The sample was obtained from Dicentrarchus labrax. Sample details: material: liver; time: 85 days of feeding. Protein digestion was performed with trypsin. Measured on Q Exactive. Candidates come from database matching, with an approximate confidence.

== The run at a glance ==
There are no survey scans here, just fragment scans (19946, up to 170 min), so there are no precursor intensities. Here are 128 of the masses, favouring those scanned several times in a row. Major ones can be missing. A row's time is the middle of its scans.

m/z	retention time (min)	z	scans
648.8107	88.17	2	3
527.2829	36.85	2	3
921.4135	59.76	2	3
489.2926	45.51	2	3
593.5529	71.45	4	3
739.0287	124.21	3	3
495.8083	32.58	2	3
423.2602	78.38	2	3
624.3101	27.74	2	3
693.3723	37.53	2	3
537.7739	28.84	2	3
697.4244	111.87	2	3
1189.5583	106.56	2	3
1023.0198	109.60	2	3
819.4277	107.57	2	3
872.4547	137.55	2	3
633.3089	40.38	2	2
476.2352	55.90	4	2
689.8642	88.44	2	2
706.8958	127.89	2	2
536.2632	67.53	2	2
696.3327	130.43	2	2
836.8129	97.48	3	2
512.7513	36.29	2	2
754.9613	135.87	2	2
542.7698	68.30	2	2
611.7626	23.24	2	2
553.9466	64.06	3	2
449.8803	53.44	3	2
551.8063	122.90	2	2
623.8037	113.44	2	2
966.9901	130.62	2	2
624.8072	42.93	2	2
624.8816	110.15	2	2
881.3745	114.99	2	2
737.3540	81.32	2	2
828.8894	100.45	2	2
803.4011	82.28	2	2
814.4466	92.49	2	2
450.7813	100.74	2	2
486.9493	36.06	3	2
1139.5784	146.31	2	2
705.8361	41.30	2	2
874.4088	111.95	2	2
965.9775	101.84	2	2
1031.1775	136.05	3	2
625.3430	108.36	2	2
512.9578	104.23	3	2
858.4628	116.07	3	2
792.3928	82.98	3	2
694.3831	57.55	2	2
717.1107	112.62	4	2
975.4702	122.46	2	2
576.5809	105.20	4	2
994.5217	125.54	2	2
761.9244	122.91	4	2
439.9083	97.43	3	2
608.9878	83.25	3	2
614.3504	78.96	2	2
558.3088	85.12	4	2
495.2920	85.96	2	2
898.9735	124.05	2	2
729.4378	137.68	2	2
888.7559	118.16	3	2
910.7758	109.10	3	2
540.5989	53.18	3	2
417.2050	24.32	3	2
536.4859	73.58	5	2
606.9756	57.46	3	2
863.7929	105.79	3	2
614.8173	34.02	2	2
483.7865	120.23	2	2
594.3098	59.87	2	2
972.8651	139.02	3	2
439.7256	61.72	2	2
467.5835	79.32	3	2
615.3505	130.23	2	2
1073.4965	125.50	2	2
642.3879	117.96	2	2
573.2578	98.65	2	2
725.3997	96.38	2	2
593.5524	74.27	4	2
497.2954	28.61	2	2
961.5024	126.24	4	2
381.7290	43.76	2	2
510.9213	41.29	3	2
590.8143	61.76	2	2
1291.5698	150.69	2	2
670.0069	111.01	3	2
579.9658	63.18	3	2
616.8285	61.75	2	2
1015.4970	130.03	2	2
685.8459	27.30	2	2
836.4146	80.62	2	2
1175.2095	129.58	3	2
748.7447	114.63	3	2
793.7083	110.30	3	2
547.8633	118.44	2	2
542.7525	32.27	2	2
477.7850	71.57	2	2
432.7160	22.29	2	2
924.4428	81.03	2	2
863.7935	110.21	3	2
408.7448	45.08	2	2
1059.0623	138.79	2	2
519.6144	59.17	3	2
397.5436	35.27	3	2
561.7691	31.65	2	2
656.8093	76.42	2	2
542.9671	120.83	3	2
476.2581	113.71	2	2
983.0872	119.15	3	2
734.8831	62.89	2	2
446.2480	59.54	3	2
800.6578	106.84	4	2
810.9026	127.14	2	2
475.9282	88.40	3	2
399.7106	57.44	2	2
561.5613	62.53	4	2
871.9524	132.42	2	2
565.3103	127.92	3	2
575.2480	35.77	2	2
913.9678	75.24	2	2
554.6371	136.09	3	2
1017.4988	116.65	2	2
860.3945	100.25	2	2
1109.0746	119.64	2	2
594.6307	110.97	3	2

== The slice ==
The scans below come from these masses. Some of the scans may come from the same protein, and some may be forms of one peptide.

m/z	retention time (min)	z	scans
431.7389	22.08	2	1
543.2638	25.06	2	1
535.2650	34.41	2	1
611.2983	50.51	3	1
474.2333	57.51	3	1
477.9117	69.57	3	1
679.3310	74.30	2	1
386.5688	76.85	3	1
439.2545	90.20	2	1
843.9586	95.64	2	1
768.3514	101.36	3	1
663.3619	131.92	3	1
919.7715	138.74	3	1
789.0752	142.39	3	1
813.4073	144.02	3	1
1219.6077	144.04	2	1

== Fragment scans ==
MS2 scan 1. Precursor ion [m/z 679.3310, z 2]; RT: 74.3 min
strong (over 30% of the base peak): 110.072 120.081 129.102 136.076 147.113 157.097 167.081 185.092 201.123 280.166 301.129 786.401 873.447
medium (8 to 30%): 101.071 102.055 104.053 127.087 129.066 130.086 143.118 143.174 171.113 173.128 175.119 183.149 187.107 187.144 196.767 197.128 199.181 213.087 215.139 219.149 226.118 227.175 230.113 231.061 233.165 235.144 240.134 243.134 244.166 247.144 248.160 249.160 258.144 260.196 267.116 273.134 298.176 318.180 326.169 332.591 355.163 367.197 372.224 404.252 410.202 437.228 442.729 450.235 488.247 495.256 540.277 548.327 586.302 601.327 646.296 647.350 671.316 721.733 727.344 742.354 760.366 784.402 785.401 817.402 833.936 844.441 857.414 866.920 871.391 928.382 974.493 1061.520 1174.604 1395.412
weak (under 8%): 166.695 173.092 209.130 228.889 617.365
Sequence: none found

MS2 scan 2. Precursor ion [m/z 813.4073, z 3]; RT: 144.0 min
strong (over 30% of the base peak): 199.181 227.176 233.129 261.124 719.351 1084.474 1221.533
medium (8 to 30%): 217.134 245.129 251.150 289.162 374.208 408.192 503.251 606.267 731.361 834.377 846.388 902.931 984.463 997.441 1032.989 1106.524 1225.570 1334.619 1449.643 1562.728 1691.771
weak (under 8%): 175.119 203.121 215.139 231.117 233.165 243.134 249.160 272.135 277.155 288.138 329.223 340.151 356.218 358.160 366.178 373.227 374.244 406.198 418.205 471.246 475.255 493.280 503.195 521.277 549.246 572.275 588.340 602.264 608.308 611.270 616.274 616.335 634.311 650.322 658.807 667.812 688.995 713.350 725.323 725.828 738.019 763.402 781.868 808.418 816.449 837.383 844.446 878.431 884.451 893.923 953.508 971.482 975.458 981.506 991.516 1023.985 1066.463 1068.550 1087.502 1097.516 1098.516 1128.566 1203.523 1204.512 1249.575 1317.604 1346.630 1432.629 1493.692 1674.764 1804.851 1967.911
Sequence: LIFPYLELDLHSYDLGMENR
Estimated probability: 99%
Annotation:
- a2, 199.181
- b2, 227.176
- y9, 1084.474
- y6, 719.351
- y10, 1221.533
- internal PY-CO, 233.129
- internal PY, 261.124
- y17 2+, 1032.989
- y8, 997.441
- y11, 1334.619
- y12, 1449.643
- y7, 834.377
- internal PYLE, 503.251
- y5, 606.267
- internal PYLELD, 731.361
- y15 2+, 902.931
- y2, 289.162
- internal PYL, 374.208
- y13, 1562.728
- internal FP-CO, 217.134
- y16 2+, 984.463
- y18 2+, 1106.524
- internal FP, 245.129
- y14, 1691.771
- internal LH, 251.150
- y14 2+, 846.388
- internal FPY, 408.192
- y10 2+, 611.270
- internal YL-CO, 249.160
- y13 2+, 781.868
- y11 2+, 667.812
- internal LE, 243.134
- internal LELD, 471.246
- y1, 175.119
- internal PYLEL, 616.335
- internal YL, 277.155
- y14-H2O 2+, 837.383
- internal YLE, 406.198
- b3, 374.244
- y17 3+, 688.995
- y3, 418.205
- internal IFPY, 521.277
- y15, 1804.851
- y17-H2O 2+, 1023.985
- y9-H2O, 1066.463
- y10-H2O, 1203.523
- y4, 549.246
- y2-NH3, 272.135
- y10-NH3, 1204.512
- y10-H2O 2+, 602.264
- y15-H2O 2+, 893.923
- internal LE-CO, 215.139
- internal ELD, 358.160
- internal ELD-H2O, 340.151
- y16, 1967.911
- y16-H2O 2+, 975.458
- y12 2+ iso1, 725.828
- y12 2+, 725.323
- y12-NH3, 1432.629
- y11-H2O 2+, 658.807
- y18-H2O 2+, 1097.516
- internal DLH, 366.178
- y18 3+, 738.019
- internal LEL, 356.218

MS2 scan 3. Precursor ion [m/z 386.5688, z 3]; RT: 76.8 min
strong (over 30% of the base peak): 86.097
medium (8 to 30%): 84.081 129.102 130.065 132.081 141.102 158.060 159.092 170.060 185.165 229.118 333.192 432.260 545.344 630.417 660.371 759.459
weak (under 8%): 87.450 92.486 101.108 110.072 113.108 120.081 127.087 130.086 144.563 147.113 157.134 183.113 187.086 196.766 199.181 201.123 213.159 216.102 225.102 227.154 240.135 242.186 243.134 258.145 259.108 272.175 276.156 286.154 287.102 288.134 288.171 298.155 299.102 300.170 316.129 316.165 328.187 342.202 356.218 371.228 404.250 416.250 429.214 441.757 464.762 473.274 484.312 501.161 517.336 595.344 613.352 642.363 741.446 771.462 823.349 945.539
Sequence: VIWELIKEK
Estimated probability: 99%
Annotation:
- immonium L/I, 86.097
- immonium W, 159.092
- a2, 185.165
- y1-H2O, 129.102
- immonium K-NH3, 84.081
- y5, 630.417
- y6, 759.459
- y1, 147.113
- y3, 404.250
- internal WE, 316.129
- y4, 517.336
- internal IW-CO, 272.175
- b2, 213.159
- y7-NH3 2+, 464.762
- y2, 276.156
- internal WE-CO, 288.134
- y1-NH3, 130.086
- internal IW, 300.170
- y2-H2O, 258.145
- internal ELIK, 484.312
- internal IWE, 429.214
- internal IK, 242.186
- internal EL, 243.134
- y7, 945.539
- internal ELI, 356.218
- y7 2+, 473.274
- y6-H2O, 741.446
- immonium K, 101.108
- y6-H2O 2+, 371.228

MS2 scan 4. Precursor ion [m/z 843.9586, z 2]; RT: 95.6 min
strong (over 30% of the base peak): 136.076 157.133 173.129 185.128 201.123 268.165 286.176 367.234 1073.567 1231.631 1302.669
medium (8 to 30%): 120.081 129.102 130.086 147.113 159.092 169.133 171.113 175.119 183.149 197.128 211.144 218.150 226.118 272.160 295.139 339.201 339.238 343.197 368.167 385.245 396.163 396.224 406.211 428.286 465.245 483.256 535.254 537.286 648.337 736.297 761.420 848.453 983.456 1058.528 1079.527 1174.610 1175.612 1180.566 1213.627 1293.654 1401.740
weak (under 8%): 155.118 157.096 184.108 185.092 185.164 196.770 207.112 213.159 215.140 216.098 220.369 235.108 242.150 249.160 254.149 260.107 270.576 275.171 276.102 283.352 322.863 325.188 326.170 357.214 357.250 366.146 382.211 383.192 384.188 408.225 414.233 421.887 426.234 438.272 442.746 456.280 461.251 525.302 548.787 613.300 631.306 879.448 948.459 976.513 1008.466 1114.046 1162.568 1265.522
Sequence: AITVAGTPQSIIEC[Carbamidomethyl]VK
Estimated probability: 99%
Annotation:
- y9, 1073.567
- b3-H2O, 268.165
- b2, 185.128
- a2, 157.133
- y11, 1231.631
- b3, 286.176
- b4-H2O, 367.234
- y12, 1302.669
- internal TV-CO, 173.129
- internal TV, 201.123
- y5, 648.337
- y3, 406.211
- y1-H2O, 129.102
- y1, 147.113
- internal PQ, 226.118
- y7, 848.453
- y4, 535.254
- a5, 428.286
- internal TVA, 272.160
- internal IT-H2O, 197.128
- y11-H2O, 1213.627
- y1-NH3, 130.086
- y10 iso1, 1175.612
- y9 2+, 537.286
- y13, 1401.740
- y6, 761.420
- b4, 385.245
- internal VA, 171.113
- y10, 1174.610
- y8, 976.513
- internal PQSI, 426.234
- y5-NH3, 631.306
- b5-H2O, 438.272
- internal GTPQ, 384.188
- internal IT, 215.140
- b5, 456.280
- internal C[Carbamidomethyl]V, 260.107
- internal TVA-H2O, 254.149
- internal QS, 216.098
- a4, 357.250

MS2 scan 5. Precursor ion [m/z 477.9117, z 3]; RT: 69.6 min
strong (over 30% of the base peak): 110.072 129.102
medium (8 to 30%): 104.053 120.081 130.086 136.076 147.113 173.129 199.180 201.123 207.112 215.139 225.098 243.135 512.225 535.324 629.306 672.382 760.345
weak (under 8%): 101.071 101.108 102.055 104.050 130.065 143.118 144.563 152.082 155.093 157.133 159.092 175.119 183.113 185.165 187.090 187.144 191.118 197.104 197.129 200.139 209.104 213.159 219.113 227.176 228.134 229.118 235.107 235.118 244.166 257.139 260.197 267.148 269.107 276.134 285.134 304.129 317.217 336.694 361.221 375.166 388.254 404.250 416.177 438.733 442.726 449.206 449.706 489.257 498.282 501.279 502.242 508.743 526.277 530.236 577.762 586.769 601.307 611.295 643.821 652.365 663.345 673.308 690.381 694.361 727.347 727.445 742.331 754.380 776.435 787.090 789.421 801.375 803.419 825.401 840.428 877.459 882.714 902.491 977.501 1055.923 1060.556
Sequence: HSFSAVMHFAGLK
Estimated probability: 99%
Annotation:
- immonium H, 110.072
- y1-H2O, 129.102
- immonium F, 120.081
- y1-NH3, 130.086
- y1, 147.113
- b2, 225.098
- immonium M, 104.053
- y5, 535.324
- b7, 760.345
- internal SF-CO, 207.112
- y6, 672.382
- b6, 629.306
- b5-H2O, 512.225
- y7, 803.419
- y4, 388.254
- b5, 530.236
- internal FAG, 276.134
- b6-H2O, 611.295
- internal MH, 269.107
- b8 2+ iso1, 449.706
- b8 2+, 449.206
- internal SF, 235.107
- b7-H2O, 742.331
- y8, 902.491
- y10, 1060.556
- y6 2+, 336.694
- y3, 317.217
- internal HF, 285.134
- a2, 197.104
- internal HF-CO, 257.139
- b11 2+, 586.769
- b11-H2O 2+, 577.762
- a6, 601.307
- a5, 502.242
- internal FA, 219.113
- internal MHF, 416.177
- immonium K, 101.108
- y2, 260.197
- internal FA-CO, 191.118
Probable second peptide in the scan: LEVLTSHTFSGLK (3+, m/z 477.93): b2 243.135, y4 404.250, y6 652.365, y7 789.421, y9 977.501

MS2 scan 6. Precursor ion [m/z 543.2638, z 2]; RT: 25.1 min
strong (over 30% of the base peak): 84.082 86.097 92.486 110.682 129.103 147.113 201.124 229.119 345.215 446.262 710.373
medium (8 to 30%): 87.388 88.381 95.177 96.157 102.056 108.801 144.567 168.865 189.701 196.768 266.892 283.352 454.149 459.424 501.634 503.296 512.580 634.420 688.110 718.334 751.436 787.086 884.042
Sequence: VEM[Oxidation]TYTPTK
Estimated probability: 99%
Annotation:
- y3, 345.215
- a2, 201.124
- b2, 229.119
- y4, 446.262
- y1-H2O, 129.103
- immonium K-NH3, 84.082
- y1, 147.113
- y6, 710.373
- immonium E, 102.056

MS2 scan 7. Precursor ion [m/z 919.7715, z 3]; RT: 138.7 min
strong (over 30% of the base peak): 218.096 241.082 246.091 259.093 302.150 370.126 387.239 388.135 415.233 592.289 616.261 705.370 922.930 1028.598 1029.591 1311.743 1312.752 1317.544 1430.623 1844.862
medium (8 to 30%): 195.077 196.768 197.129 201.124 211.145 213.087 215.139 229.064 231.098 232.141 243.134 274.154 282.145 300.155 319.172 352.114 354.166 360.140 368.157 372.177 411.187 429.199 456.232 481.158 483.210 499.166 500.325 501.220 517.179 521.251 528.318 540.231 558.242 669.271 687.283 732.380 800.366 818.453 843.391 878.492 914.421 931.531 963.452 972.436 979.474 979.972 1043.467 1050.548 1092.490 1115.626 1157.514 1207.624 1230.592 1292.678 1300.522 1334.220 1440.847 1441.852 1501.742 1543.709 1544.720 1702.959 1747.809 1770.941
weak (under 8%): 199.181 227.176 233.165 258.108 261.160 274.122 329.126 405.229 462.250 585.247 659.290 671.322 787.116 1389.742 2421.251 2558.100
Sequence: GIEEEEILPGFILC[Carbamidomethyl]NAENLC[Carbamidomethyl]HSGR
Estimated probability: 99%
Annotation:
- y16 2+, 922.930
- y11, 1317.544
- y3-NH3, 302.150
- y12, 1430.623
- y16, 1844.862
- internal EEE, 388.135
- internal LPGF, 415.233
- internal EEE-H2O, 370.126
- y5, 616.261
- y7, 843.391
- y4, 456.232
- y17 2+ iso1, 979.972
- y10, 1157.514
- y3, 319.172
- internal IEE, 372.177
- internal PGFIL, 528.318
- y9, 1043.467
- y13 iso1, 1544.720
- b3, 300.155
- b6, 687.283
- y8, 972.436
- y16-NH3 2+, 914.421
- b7, 800.366
- internal EEEE, 517.179
- y17 2+, 979.474
- b4, 429.199
- b4-H2O, 411.187
- y2, 232.141
- y13, 1543.709
- internal IEE-H2O, 354.166
- b6-H2O, 669.271
- y15, 1747.809
- b3-H2O, 282.145
- y11-NH3, 1300.522
- b5-H2O, 540.231
- internal IEEE, 501.220
- b5, 558.242
- a6, 659.290

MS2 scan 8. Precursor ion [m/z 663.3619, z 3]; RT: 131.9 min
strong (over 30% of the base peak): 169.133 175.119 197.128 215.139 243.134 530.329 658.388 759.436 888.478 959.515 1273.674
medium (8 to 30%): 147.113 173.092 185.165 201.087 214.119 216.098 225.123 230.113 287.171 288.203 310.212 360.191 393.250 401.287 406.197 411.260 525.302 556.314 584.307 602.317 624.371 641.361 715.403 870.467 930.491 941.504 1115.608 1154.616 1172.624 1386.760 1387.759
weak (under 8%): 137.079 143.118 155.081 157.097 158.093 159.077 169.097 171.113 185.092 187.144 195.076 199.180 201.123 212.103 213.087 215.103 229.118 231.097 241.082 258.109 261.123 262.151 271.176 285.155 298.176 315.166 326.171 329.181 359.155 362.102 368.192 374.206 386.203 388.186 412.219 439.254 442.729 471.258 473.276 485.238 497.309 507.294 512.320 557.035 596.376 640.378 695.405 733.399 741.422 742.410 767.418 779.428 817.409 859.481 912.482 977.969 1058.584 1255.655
Sequence: ELYPVITGGVAETQELLR
Estimated probability: 99%
Annotation:
- y8, 959.515
- internal PV, 197.128
- y7, 888.478
- y6, 759.436
- a2, 215.139
- internal PV-CO, 169.133
- y1, 175.119
- b2, 243.134
- y5, 658.388
- y4, 530.329
- y12, 1273.674
- internal PVI, 310.212
- y3, 401.287
- y2, 288.203
- y11, 1172.624
- y7-H2O, 870.467
- y8-H2O, 941.504
- internal AE, 201.087
- internal GGV, 214.119
- internal TGG, 216.098
- internal TQ, 230.113
- y10, 1115.608
- b5-H2O, 584.307
- b2-H2O, 225.123
- y5-NH3, 641.361
- internal AE-CO, 173.092
- internal YPV, 360.191
- b6, 715.403
- b3, 406.197
- y13 iso1, 1387.759
- internal PVITGG, 525.302
- y13, 1386.760
- b9, 930.491
- b5, 602.317
- internal PVIT, 411.260
- y11-H2O, 1154.616
- b4-H2O, 485.238
- y9, 1058.584
- internal TGGV, 315.166
- internal ETQ, 359.155
- internal ITGG, 329.181
- internal TG, 159.077
- internal TQ-H2O, 212.103
- y12-H2O, 1255.655
- internal ET-H2O, 213.087
- internal QE, 258.109
- internal LYPV, 473.276
- b3-H2O, 388.186
- internal VA, 171.113
- internal VA-CO, 143.118
- y2-NH3, 271.176
- y6-H2O, 741.422
- internal ET, 231.097
- internal GGVA, 285.155
- internal YP, 261.123
- y8-H2O 2+, 471.258
- b9-H2O, 912.482
- y4-H2O, 512.320
- y5-H2O, 640.378
- y1-NH3, 158.093
- internal GV, 157.097
- y6-NH3, 742.410
- internal LYP, 374.206

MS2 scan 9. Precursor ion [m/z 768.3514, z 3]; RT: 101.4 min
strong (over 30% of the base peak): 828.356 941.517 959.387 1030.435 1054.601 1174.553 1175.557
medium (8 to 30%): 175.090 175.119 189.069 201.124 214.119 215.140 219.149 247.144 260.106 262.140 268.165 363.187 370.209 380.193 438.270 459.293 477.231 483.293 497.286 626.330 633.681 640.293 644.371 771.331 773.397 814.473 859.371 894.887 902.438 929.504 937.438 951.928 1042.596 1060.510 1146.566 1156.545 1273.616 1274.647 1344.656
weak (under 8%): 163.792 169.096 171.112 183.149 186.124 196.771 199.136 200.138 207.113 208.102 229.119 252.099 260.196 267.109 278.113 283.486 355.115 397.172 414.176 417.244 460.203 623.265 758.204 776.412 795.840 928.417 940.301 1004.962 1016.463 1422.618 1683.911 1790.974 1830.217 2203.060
Sequence: FVIHEFEGTGGVAMGMYNTDK
Estimated probability: 99%
Annotation:
- y7, 828.356
- b11 iso1, 1175.557
- b11, 1174.553
- y9, 1030.435
- y8, 959.387
- y5, 640.293
- y4, 477.231
- y6, 771.331
- y3, 363.187
- b5, 626.330
- internal GGV, 214.119
- b7, 902.438
- b9, 1060.510
- b4, 497.286
- b2, 247.144
- b13, 1344.656
- b11-H2O, 1156.545
- y2, 262.140
- b6, 773.397
- y17-H2O 2+, 894.887
- internal MG, 189.069
- b12, 1273.616
- internal IHE, 380.193
- a2, 219.149
- internal AMG, 260.106
- internal HEF, 414.176
- y5-NH3, 623.265
- internal YN, 278.113
- y4-NH3, 460.203
- internal HE, 267.109
- internal VA, 171.112

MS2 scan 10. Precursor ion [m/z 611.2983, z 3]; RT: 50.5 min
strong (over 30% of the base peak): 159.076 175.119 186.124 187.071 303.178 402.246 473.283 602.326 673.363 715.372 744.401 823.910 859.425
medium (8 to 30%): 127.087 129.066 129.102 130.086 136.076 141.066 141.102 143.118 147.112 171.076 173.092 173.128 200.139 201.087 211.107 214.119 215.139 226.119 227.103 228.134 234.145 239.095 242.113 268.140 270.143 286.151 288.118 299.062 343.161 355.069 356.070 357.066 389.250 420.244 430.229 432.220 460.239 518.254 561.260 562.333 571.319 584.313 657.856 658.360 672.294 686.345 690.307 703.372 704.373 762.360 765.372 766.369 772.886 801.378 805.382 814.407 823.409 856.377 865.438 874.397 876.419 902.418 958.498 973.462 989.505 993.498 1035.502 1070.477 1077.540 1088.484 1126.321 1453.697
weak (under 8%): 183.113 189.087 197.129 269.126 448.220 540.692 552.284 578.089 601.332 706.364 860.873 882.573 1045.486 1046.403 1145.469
Sequence: DATDDRVTVDAAEAVQR
Estimated probability: 99%
Annotation:
- a2, 159.076
- y5, 602.326
- y4, 473.283
- b2, 187.071
- y6, 673.363
- y13 2+, 715.372
- y1, 175.119
- y7, 744.401
- y2, 303.178
- y8, 859.425
- y3, 402.246
- y15 2+ iso1, 823.910
- y14 2+, 772.886
- y2-NH3, 286.151
- y15 2+, 823.409
- internal VQ, 228.134
- b10, 1088.484
- internal AAEA, 343.161
- internal AT, 173.092
- b3, 288.118
- y12 2+ iso1, 658.360
- b10-H2O, 1070.477
- b8-H2O, 856.377
- internal AE, 201.087
- b9, 973.462
- b8, 874.397
- y9, 958.498
- y5-H2O, 584.313
- y15-H2O 2+, 814.407
- internal VQ-CO, 200.139
- y12 2+, 657.856
- y13-H2O 2+, 706.364

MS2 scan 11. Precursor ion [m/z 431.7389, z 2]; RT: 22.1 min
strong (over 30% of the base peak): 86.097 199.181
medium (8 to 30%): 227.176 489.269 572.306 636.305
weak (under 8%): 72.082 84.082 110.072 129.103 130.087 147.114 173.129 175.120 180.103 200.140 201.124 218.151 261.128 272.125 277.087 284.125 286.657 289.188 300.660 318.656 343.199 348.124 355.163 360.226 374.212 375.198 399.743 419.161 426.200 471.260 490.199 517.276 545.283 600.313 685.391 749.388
Sequence: LIM[Oxidation]EAAAK
Estimated probability: 99%
Annotation:
- immonium L/I, 86.097
- a2, 199.181
- y6, 636.305
- y6-CH4SO, 572.306
- b2, 227.176
- y5, 489.269
- y4, 360.226
- y7 2+, 375.198
- y1-H2O, 129.103
- y1, 147.114
- internal M[Oxidation]EA, 348.124
- immonium K-NH3, 84.082
- y3, 289.188
- y2, 218.151
- internal M[Oxidation]E, 277.087
- internal M[Oxidation]EAA, 419.161
- y1-NH3, 130.087
- y4-NH3, 343.199
- y7, 749.388
- y7-CH4SO, 685.391
- y6-CH4SO 2+, 286.657
- internal IM[Oxidation], 261.128
- b3, 374.212
- y5-H2O, 471.260
- y6 2+, 318.656
- p-CH4SO 2+, 399.743
- y2-NH3, 201.124
- internal EAA, 272.125
- y2-H2O, 200.140

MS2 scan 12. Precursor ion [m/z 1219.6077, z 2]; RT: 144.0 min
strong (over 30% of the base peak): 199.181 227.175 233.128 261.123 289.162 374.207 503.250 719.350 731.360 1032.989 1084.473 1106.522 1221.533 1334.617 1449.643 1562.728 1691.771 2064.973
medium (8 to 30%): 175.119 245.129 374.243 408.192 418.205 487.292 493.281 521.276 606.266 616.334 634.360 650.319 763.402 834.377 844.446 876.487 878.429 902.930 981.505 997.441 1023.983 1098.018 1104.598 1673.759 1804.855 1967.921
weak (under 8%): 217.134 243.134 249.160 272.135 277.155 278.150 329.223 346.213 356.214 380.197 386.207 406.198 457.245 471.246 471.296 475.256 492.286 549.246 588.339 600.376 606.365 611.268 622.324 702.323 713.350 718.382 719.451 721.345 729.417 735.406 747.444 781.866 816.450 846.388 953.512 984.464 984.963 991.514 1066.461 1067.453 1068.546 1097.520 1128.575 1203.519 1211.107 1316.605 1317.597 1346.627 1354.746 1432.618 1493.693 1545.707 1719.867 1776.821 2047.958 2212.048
The same neutral mass as scan 2, at another charge and at about the same time. The peaks in common include scan 2's y14, y14 2+, y15, y15 2+, y16, y16 2+, y17 2+ and y18 2+.
Sequence: LIFPYLELDLHSYDLGMENR
Estimated probability: 99%
Annotation:
- y6, 719.350
- y10, 1221.533
- y9, 1084.473
- y11, 1334.617
- b2, 227.175
- y17 2+, 1032.989
- a2, 199.181
- y12, 1449.643
- y14, 1691.771
- y13, 1562.728
- internal PY, 261.123
- y17, 2064.973
- internal PYL, 374.207
- internal PYLE, 503.250
- internal PY-CO, 233.128
- internal PYLELD, 731.360
- y18 2+, 1106.522
- y2, 289.162
- y5, 606.266
- y8, 997.441
- y7, 834.377
- y15, 1804.855
- internal PYLEL, 616.334
- internal FPY, 408.192
- y16, 1967.921
- internal IFPY, 521.276
- internal FP, 245.129
- y1, 175.119
- y17-H2O 2+, 1023.983
- y18-NH3 2+, 1098.018
- y15 2+, 902.930
- b5, 634.360
- b7, 876.487
- b9, 1104.598
- b3, 374.243
- y3, 418.205
- y14-H2O, 1673.759
- b6, 747.444
- internal FP-CO, 217.134
- internal LE, 243.134
- b14, 1719.867
- y2-NH3, 272.135
- y4, 549.246
- y10-H2O, 1203.519
- y12-NH3, 1432.618
- b11, 1354.746
- internal LELD, 471.246
- y11-NH3, 1317.597
- a5, 606.365
- b4, 471.296
- y16 2+ iso1, 984.963
- y18-H2O 2+, 1097.520
- y17-NH3, 2047.958
- y18, 2212.048
- y13-NH3, 1545.707
- y9-NH3, 1067.453
- y9-H2O, 1066.461
- y16 2+, 984.464
- y6-NH3, 702.323
- internal YL, 277.155
- y11-H2O, 1316.605
- internal YLE, 406.198
- y13 2+, 781.866
- internal YL-CO, 249.160
- a6, 719.451
- y14 2+, 846.388
- y10 2+, 611.268

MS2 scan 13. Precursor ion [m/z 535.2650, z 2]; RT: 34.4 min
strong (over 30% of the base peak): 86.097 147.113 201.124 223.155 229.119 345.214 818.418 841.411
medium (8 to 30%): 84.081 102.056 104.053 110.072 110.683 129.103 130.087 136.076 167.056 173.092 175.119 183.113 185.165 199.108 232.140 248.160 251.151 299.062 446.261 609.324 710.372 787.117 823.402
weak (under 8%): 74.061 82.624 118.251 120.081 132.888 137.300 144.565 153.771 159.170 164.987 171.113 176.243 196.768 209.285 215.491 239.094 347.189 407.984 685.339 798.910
Against scan 6, the neutral mass is about 16.00 Da lighter. Shared peaks include scan 6's b2, y1, y3, y4 and y6.
Sequence: VEMTYTPTK
Estimated probability: 99%
Annotation:
- a2, 201.124
- y3, 345.214
- b2, 229.119
- y1, 147.113
- y7, 841.411
- y1-H2O, 129.103
- immonium E, 102.056
- y6, 710.372
- immonium K-NH3, 84.081
- y4, 446.261
- y1-NH3, 130.087
- immonium M, 104.053
- internal TP, 199.108
- y2, 248.160
- y5, 609.324
- y7-H2O, 823.402
- immonium Y, 136.076
- internal TP-CO, 171.113
- immonium T, 74.061

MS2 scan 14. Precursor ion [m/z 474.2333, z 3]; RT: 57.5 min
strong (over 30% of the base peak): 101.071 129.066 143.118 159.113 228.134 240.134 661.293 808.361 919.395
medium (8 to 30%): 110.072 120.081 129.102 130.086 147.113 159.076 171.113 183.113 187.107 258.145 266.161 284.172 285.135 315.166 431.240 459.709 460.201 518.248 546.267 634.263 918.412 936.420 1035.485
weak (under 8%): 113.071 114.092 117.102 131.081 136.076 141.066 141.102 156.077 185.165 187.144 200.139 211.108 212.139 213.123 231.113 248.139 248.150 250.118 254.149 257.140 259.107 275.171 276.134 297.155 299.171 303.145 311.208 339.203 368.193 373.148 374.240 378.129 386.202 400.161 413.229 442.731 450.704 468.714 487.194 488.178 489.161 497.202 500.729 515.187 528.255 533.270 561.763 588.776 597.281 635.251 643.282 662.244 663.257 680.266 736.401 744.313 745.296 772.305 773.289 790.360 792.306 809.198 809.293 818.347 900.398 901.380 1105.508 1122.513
Sequence: GAVASVQFDDFHK
Estimated probability: 99%
Annotation:
- a2, 101.071
- y6, 808.361
- internal SV-CO, 159.113
- b3, 228.134
- y7-NH3, 919.395
- b2, 129.066
- internal VAS-H2O, 240.134
- internal AV-CO, 143.118
- y5, 661.293
- immonium H, 110.072
- immonium F, 120.081
- internal AV, 171.113
- y7, 936.420
- y2, 284.172
- y7-NH3 2+, 460.201
- y3, 431.240
- internal SV, 187.107
- y7-H2O, 918.412
- y4, 546.267
- internal FH, 285.135
- y1, 147.113
- y7-H2O 2+, 459.709
- y2-H2O, 266.161
- internal VAS, 258.145
- internal AS, 159.076
- internal SVQ, 315.166
- y1-H2O, 129.102
- y8, 1035.485
- y1-NH3, 130.086
- y8 2+, 518.248
- y7 2+, 468.714
- y10 2+, 597.281
- internal AS-CO, 131.081
- y9 2+, 561.763
- b5, 386.202
- b4, 299.171
- y5-H2O, 643.282
- internal DFH, 400.161
- y9, 1122.513
- internal QF, 276.134
- a3, 200.139
- b5-H2O, 368.193
- internal FH-CO, 257.140
- internal SVQ-H2O, 297.155
- internal QF-CO, 248.139
- y4-H2O, 528.255
- internal DDFH, 515.187
- internal AS-H2O, 141.066
- internal FDD, 378.129
- y3-H2O, 413.229

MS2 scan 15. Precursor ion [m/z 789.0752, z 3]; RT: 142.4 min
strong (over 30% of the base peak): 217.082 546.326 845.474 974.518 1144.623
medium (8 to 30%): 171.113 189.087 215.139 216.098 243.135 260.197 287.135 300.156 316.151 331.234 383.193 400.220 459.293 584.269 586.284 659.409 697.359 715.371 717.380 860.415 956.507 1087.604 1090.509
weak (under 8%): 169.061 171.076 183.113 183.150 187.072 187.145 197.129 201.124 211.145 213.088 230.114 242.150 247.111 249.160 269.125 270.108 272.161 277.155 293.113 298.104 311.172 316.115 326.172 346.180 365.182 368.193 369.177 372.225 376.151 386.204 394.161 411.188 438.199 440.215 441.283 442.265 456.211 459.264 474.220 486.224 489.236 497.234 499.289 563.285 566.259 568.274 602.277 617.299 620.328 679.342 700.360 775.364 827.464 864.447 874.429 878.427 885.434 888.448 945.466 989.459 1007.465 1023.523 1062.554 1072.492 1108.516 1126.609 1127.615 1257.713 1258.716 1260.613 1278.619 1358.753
Sequence: SEVGTQLYETLGLEGEISQAIK
Estimated probability: 99%
Annotation:
- y8, 845.474
- y9, 974.518
- y11, 1144.623
- y5, 546.326
- b2, 217.082
- y6, 659.409
- a2, 189.087
- internal GTQ, 287.135
- y3, 331.234
- internal GTQL, 400.220
- y4, 459.293
- b7-H2O, 697.359
- b7, 715.371
- internal LG, 171.113
- y2, 260.197
- y10, 1087.604
- b10-H2O, 1090.509
- internal SQ, 216.098
- b6-H2O, 584.269
- internal GLE, 300.156
- y9-H2O, 956.507
- internal TL, 215.139
- internal LE, 243.135
- b3, 316.151
- b8-H2O, 860.415
- internal TL-CO, 187.145
- internal YE, 293.113
- b6, 602.277
- internal GTQ-H2O, 269.125
- b12-H2O, 1260.613
- internal EG, 187.072
- b8, 878.427
- y4-NH3, 442.265
- b12, 1278.619
- internal YET-H2O, 376.151
- internal IS, 201.124
- b10, 1108.516
- b9, 1007.465
- internal TLG, 272.161
- internal EGE, 316.115
- b5-H2O, 456.211
- internal TL-H2O, 197.129
- internal TQ, 230.114
- internal EG-H2O, 169.061
- y4-H2O, 441.283
- y13, 1358.753
- y12 iso1, 1258.716
- y12, 1257.713
- internal EGE-H2O, 298.104
- b9-H2O, 989.459
- internal LY-CO, 249.160
- y11-H2O iso1, 1127.615
- y8-H2O, 827.464
- internal QL, 242.150
- internal VGTQ, 386.204
- y11-H2O, 1126.609
- b5, 474.220
- internal LY, 277.155
- internal YET, 394.161
- internal IS-H2O, 183.113

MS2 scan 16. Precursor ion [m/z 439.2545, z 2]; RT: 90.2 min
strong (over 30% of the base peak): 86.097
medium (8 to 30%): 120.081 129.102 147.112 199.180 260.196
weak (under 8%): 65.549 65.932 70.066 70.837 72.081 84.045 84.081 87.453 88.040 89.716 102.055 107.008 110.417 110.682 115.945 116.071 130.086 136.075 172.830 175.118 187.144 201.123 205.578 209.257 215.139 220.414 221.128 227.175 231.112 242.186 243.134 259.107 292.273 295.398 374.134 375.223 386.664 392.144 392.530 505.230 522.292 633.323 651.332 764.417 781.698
Sequence: LLEFDLK
Estimated probability: 99%
Annotation:
- immonium L/I, 86.097
- a2, 199.180
- y2, 260.196
- immonium F, 120.081
- y1-H2O, 129.102
- y1, 147.112
- y5, 651.332
- internal EFD, 392.144
- immonium K-NH3, 84.081
- b2, 227.175
- y4, 522.292
- y6, 764.417
- internal EFD-H2O, 374.134
- internal LE, 243.134
- y1-NH3, 130.086
- immonium E, 102.055
- internal LE-CO, 215.139
- y3, 375.223
- immonium D, 88.040
- y5-H2O, 633.323
- y2-H2O, 242.186
- internal LEFD, 505.230
- immonium E-H2O, 84.045

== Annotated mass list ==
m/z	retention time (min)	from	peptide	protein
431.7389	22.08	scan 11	LIM[Oxidation]EAAAK	aldh3a2b
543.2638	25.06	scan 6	VEM[Oxidation]TYTPTK	idh1
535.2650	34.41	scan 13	VEMTYTPTK	idh1
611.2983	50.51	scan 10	DATDDRVTVDAAEAVQR	idh1
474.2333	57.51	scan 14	GAVASVQFDDFHK	mvp
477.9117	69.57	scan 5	HSFSAVMHFAGLK	zbtb8a
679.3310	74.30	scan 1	no label	-
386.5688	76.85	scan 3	VIWELIKEK	idh1
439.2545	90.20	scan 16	LLEFDLK	fars2
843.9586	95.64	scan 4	AITVAGTPQSIIEC[Carbamidomethyl]VK	pcbp2
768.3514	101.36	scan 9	FVIHEFEGTGGVAMGMYNTDK	idh1
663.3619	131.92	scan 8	ELYPVITGGVAETQELLR	aldh3a2b
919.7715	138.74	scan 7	GIEEEEILPGFILC[Carbamidomethyl]NAENLC[Carbamidomethyl]HSGR	gspt1l
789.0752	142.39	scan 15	SEVGTQLYETLGLEGEISQAIK	aldh3a2b
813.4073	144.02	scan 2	LIFPYLELDLHSYDLGMENR	idh1
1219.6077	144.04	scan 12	LIFPYLELDLHSYDLGMENR	idh1

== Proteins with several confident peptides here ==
- Scans 2, 3, 6, 9, 10, 12 and 13: 5 peptides of Isocitrate dehydrogenase [NADP] (idh1, A0A8C4IYQ0). These scans cover residues 38-83, 169-177 and 183-203 of its 431 residues.
- Scans 8, 11 and 15: 3 peptides of Aldehyde dehydrogenase (aldh3a2b, A0A8C4D9G3). These scans cover residues 55-76, 161-178 and 195-202 of its 508 residues.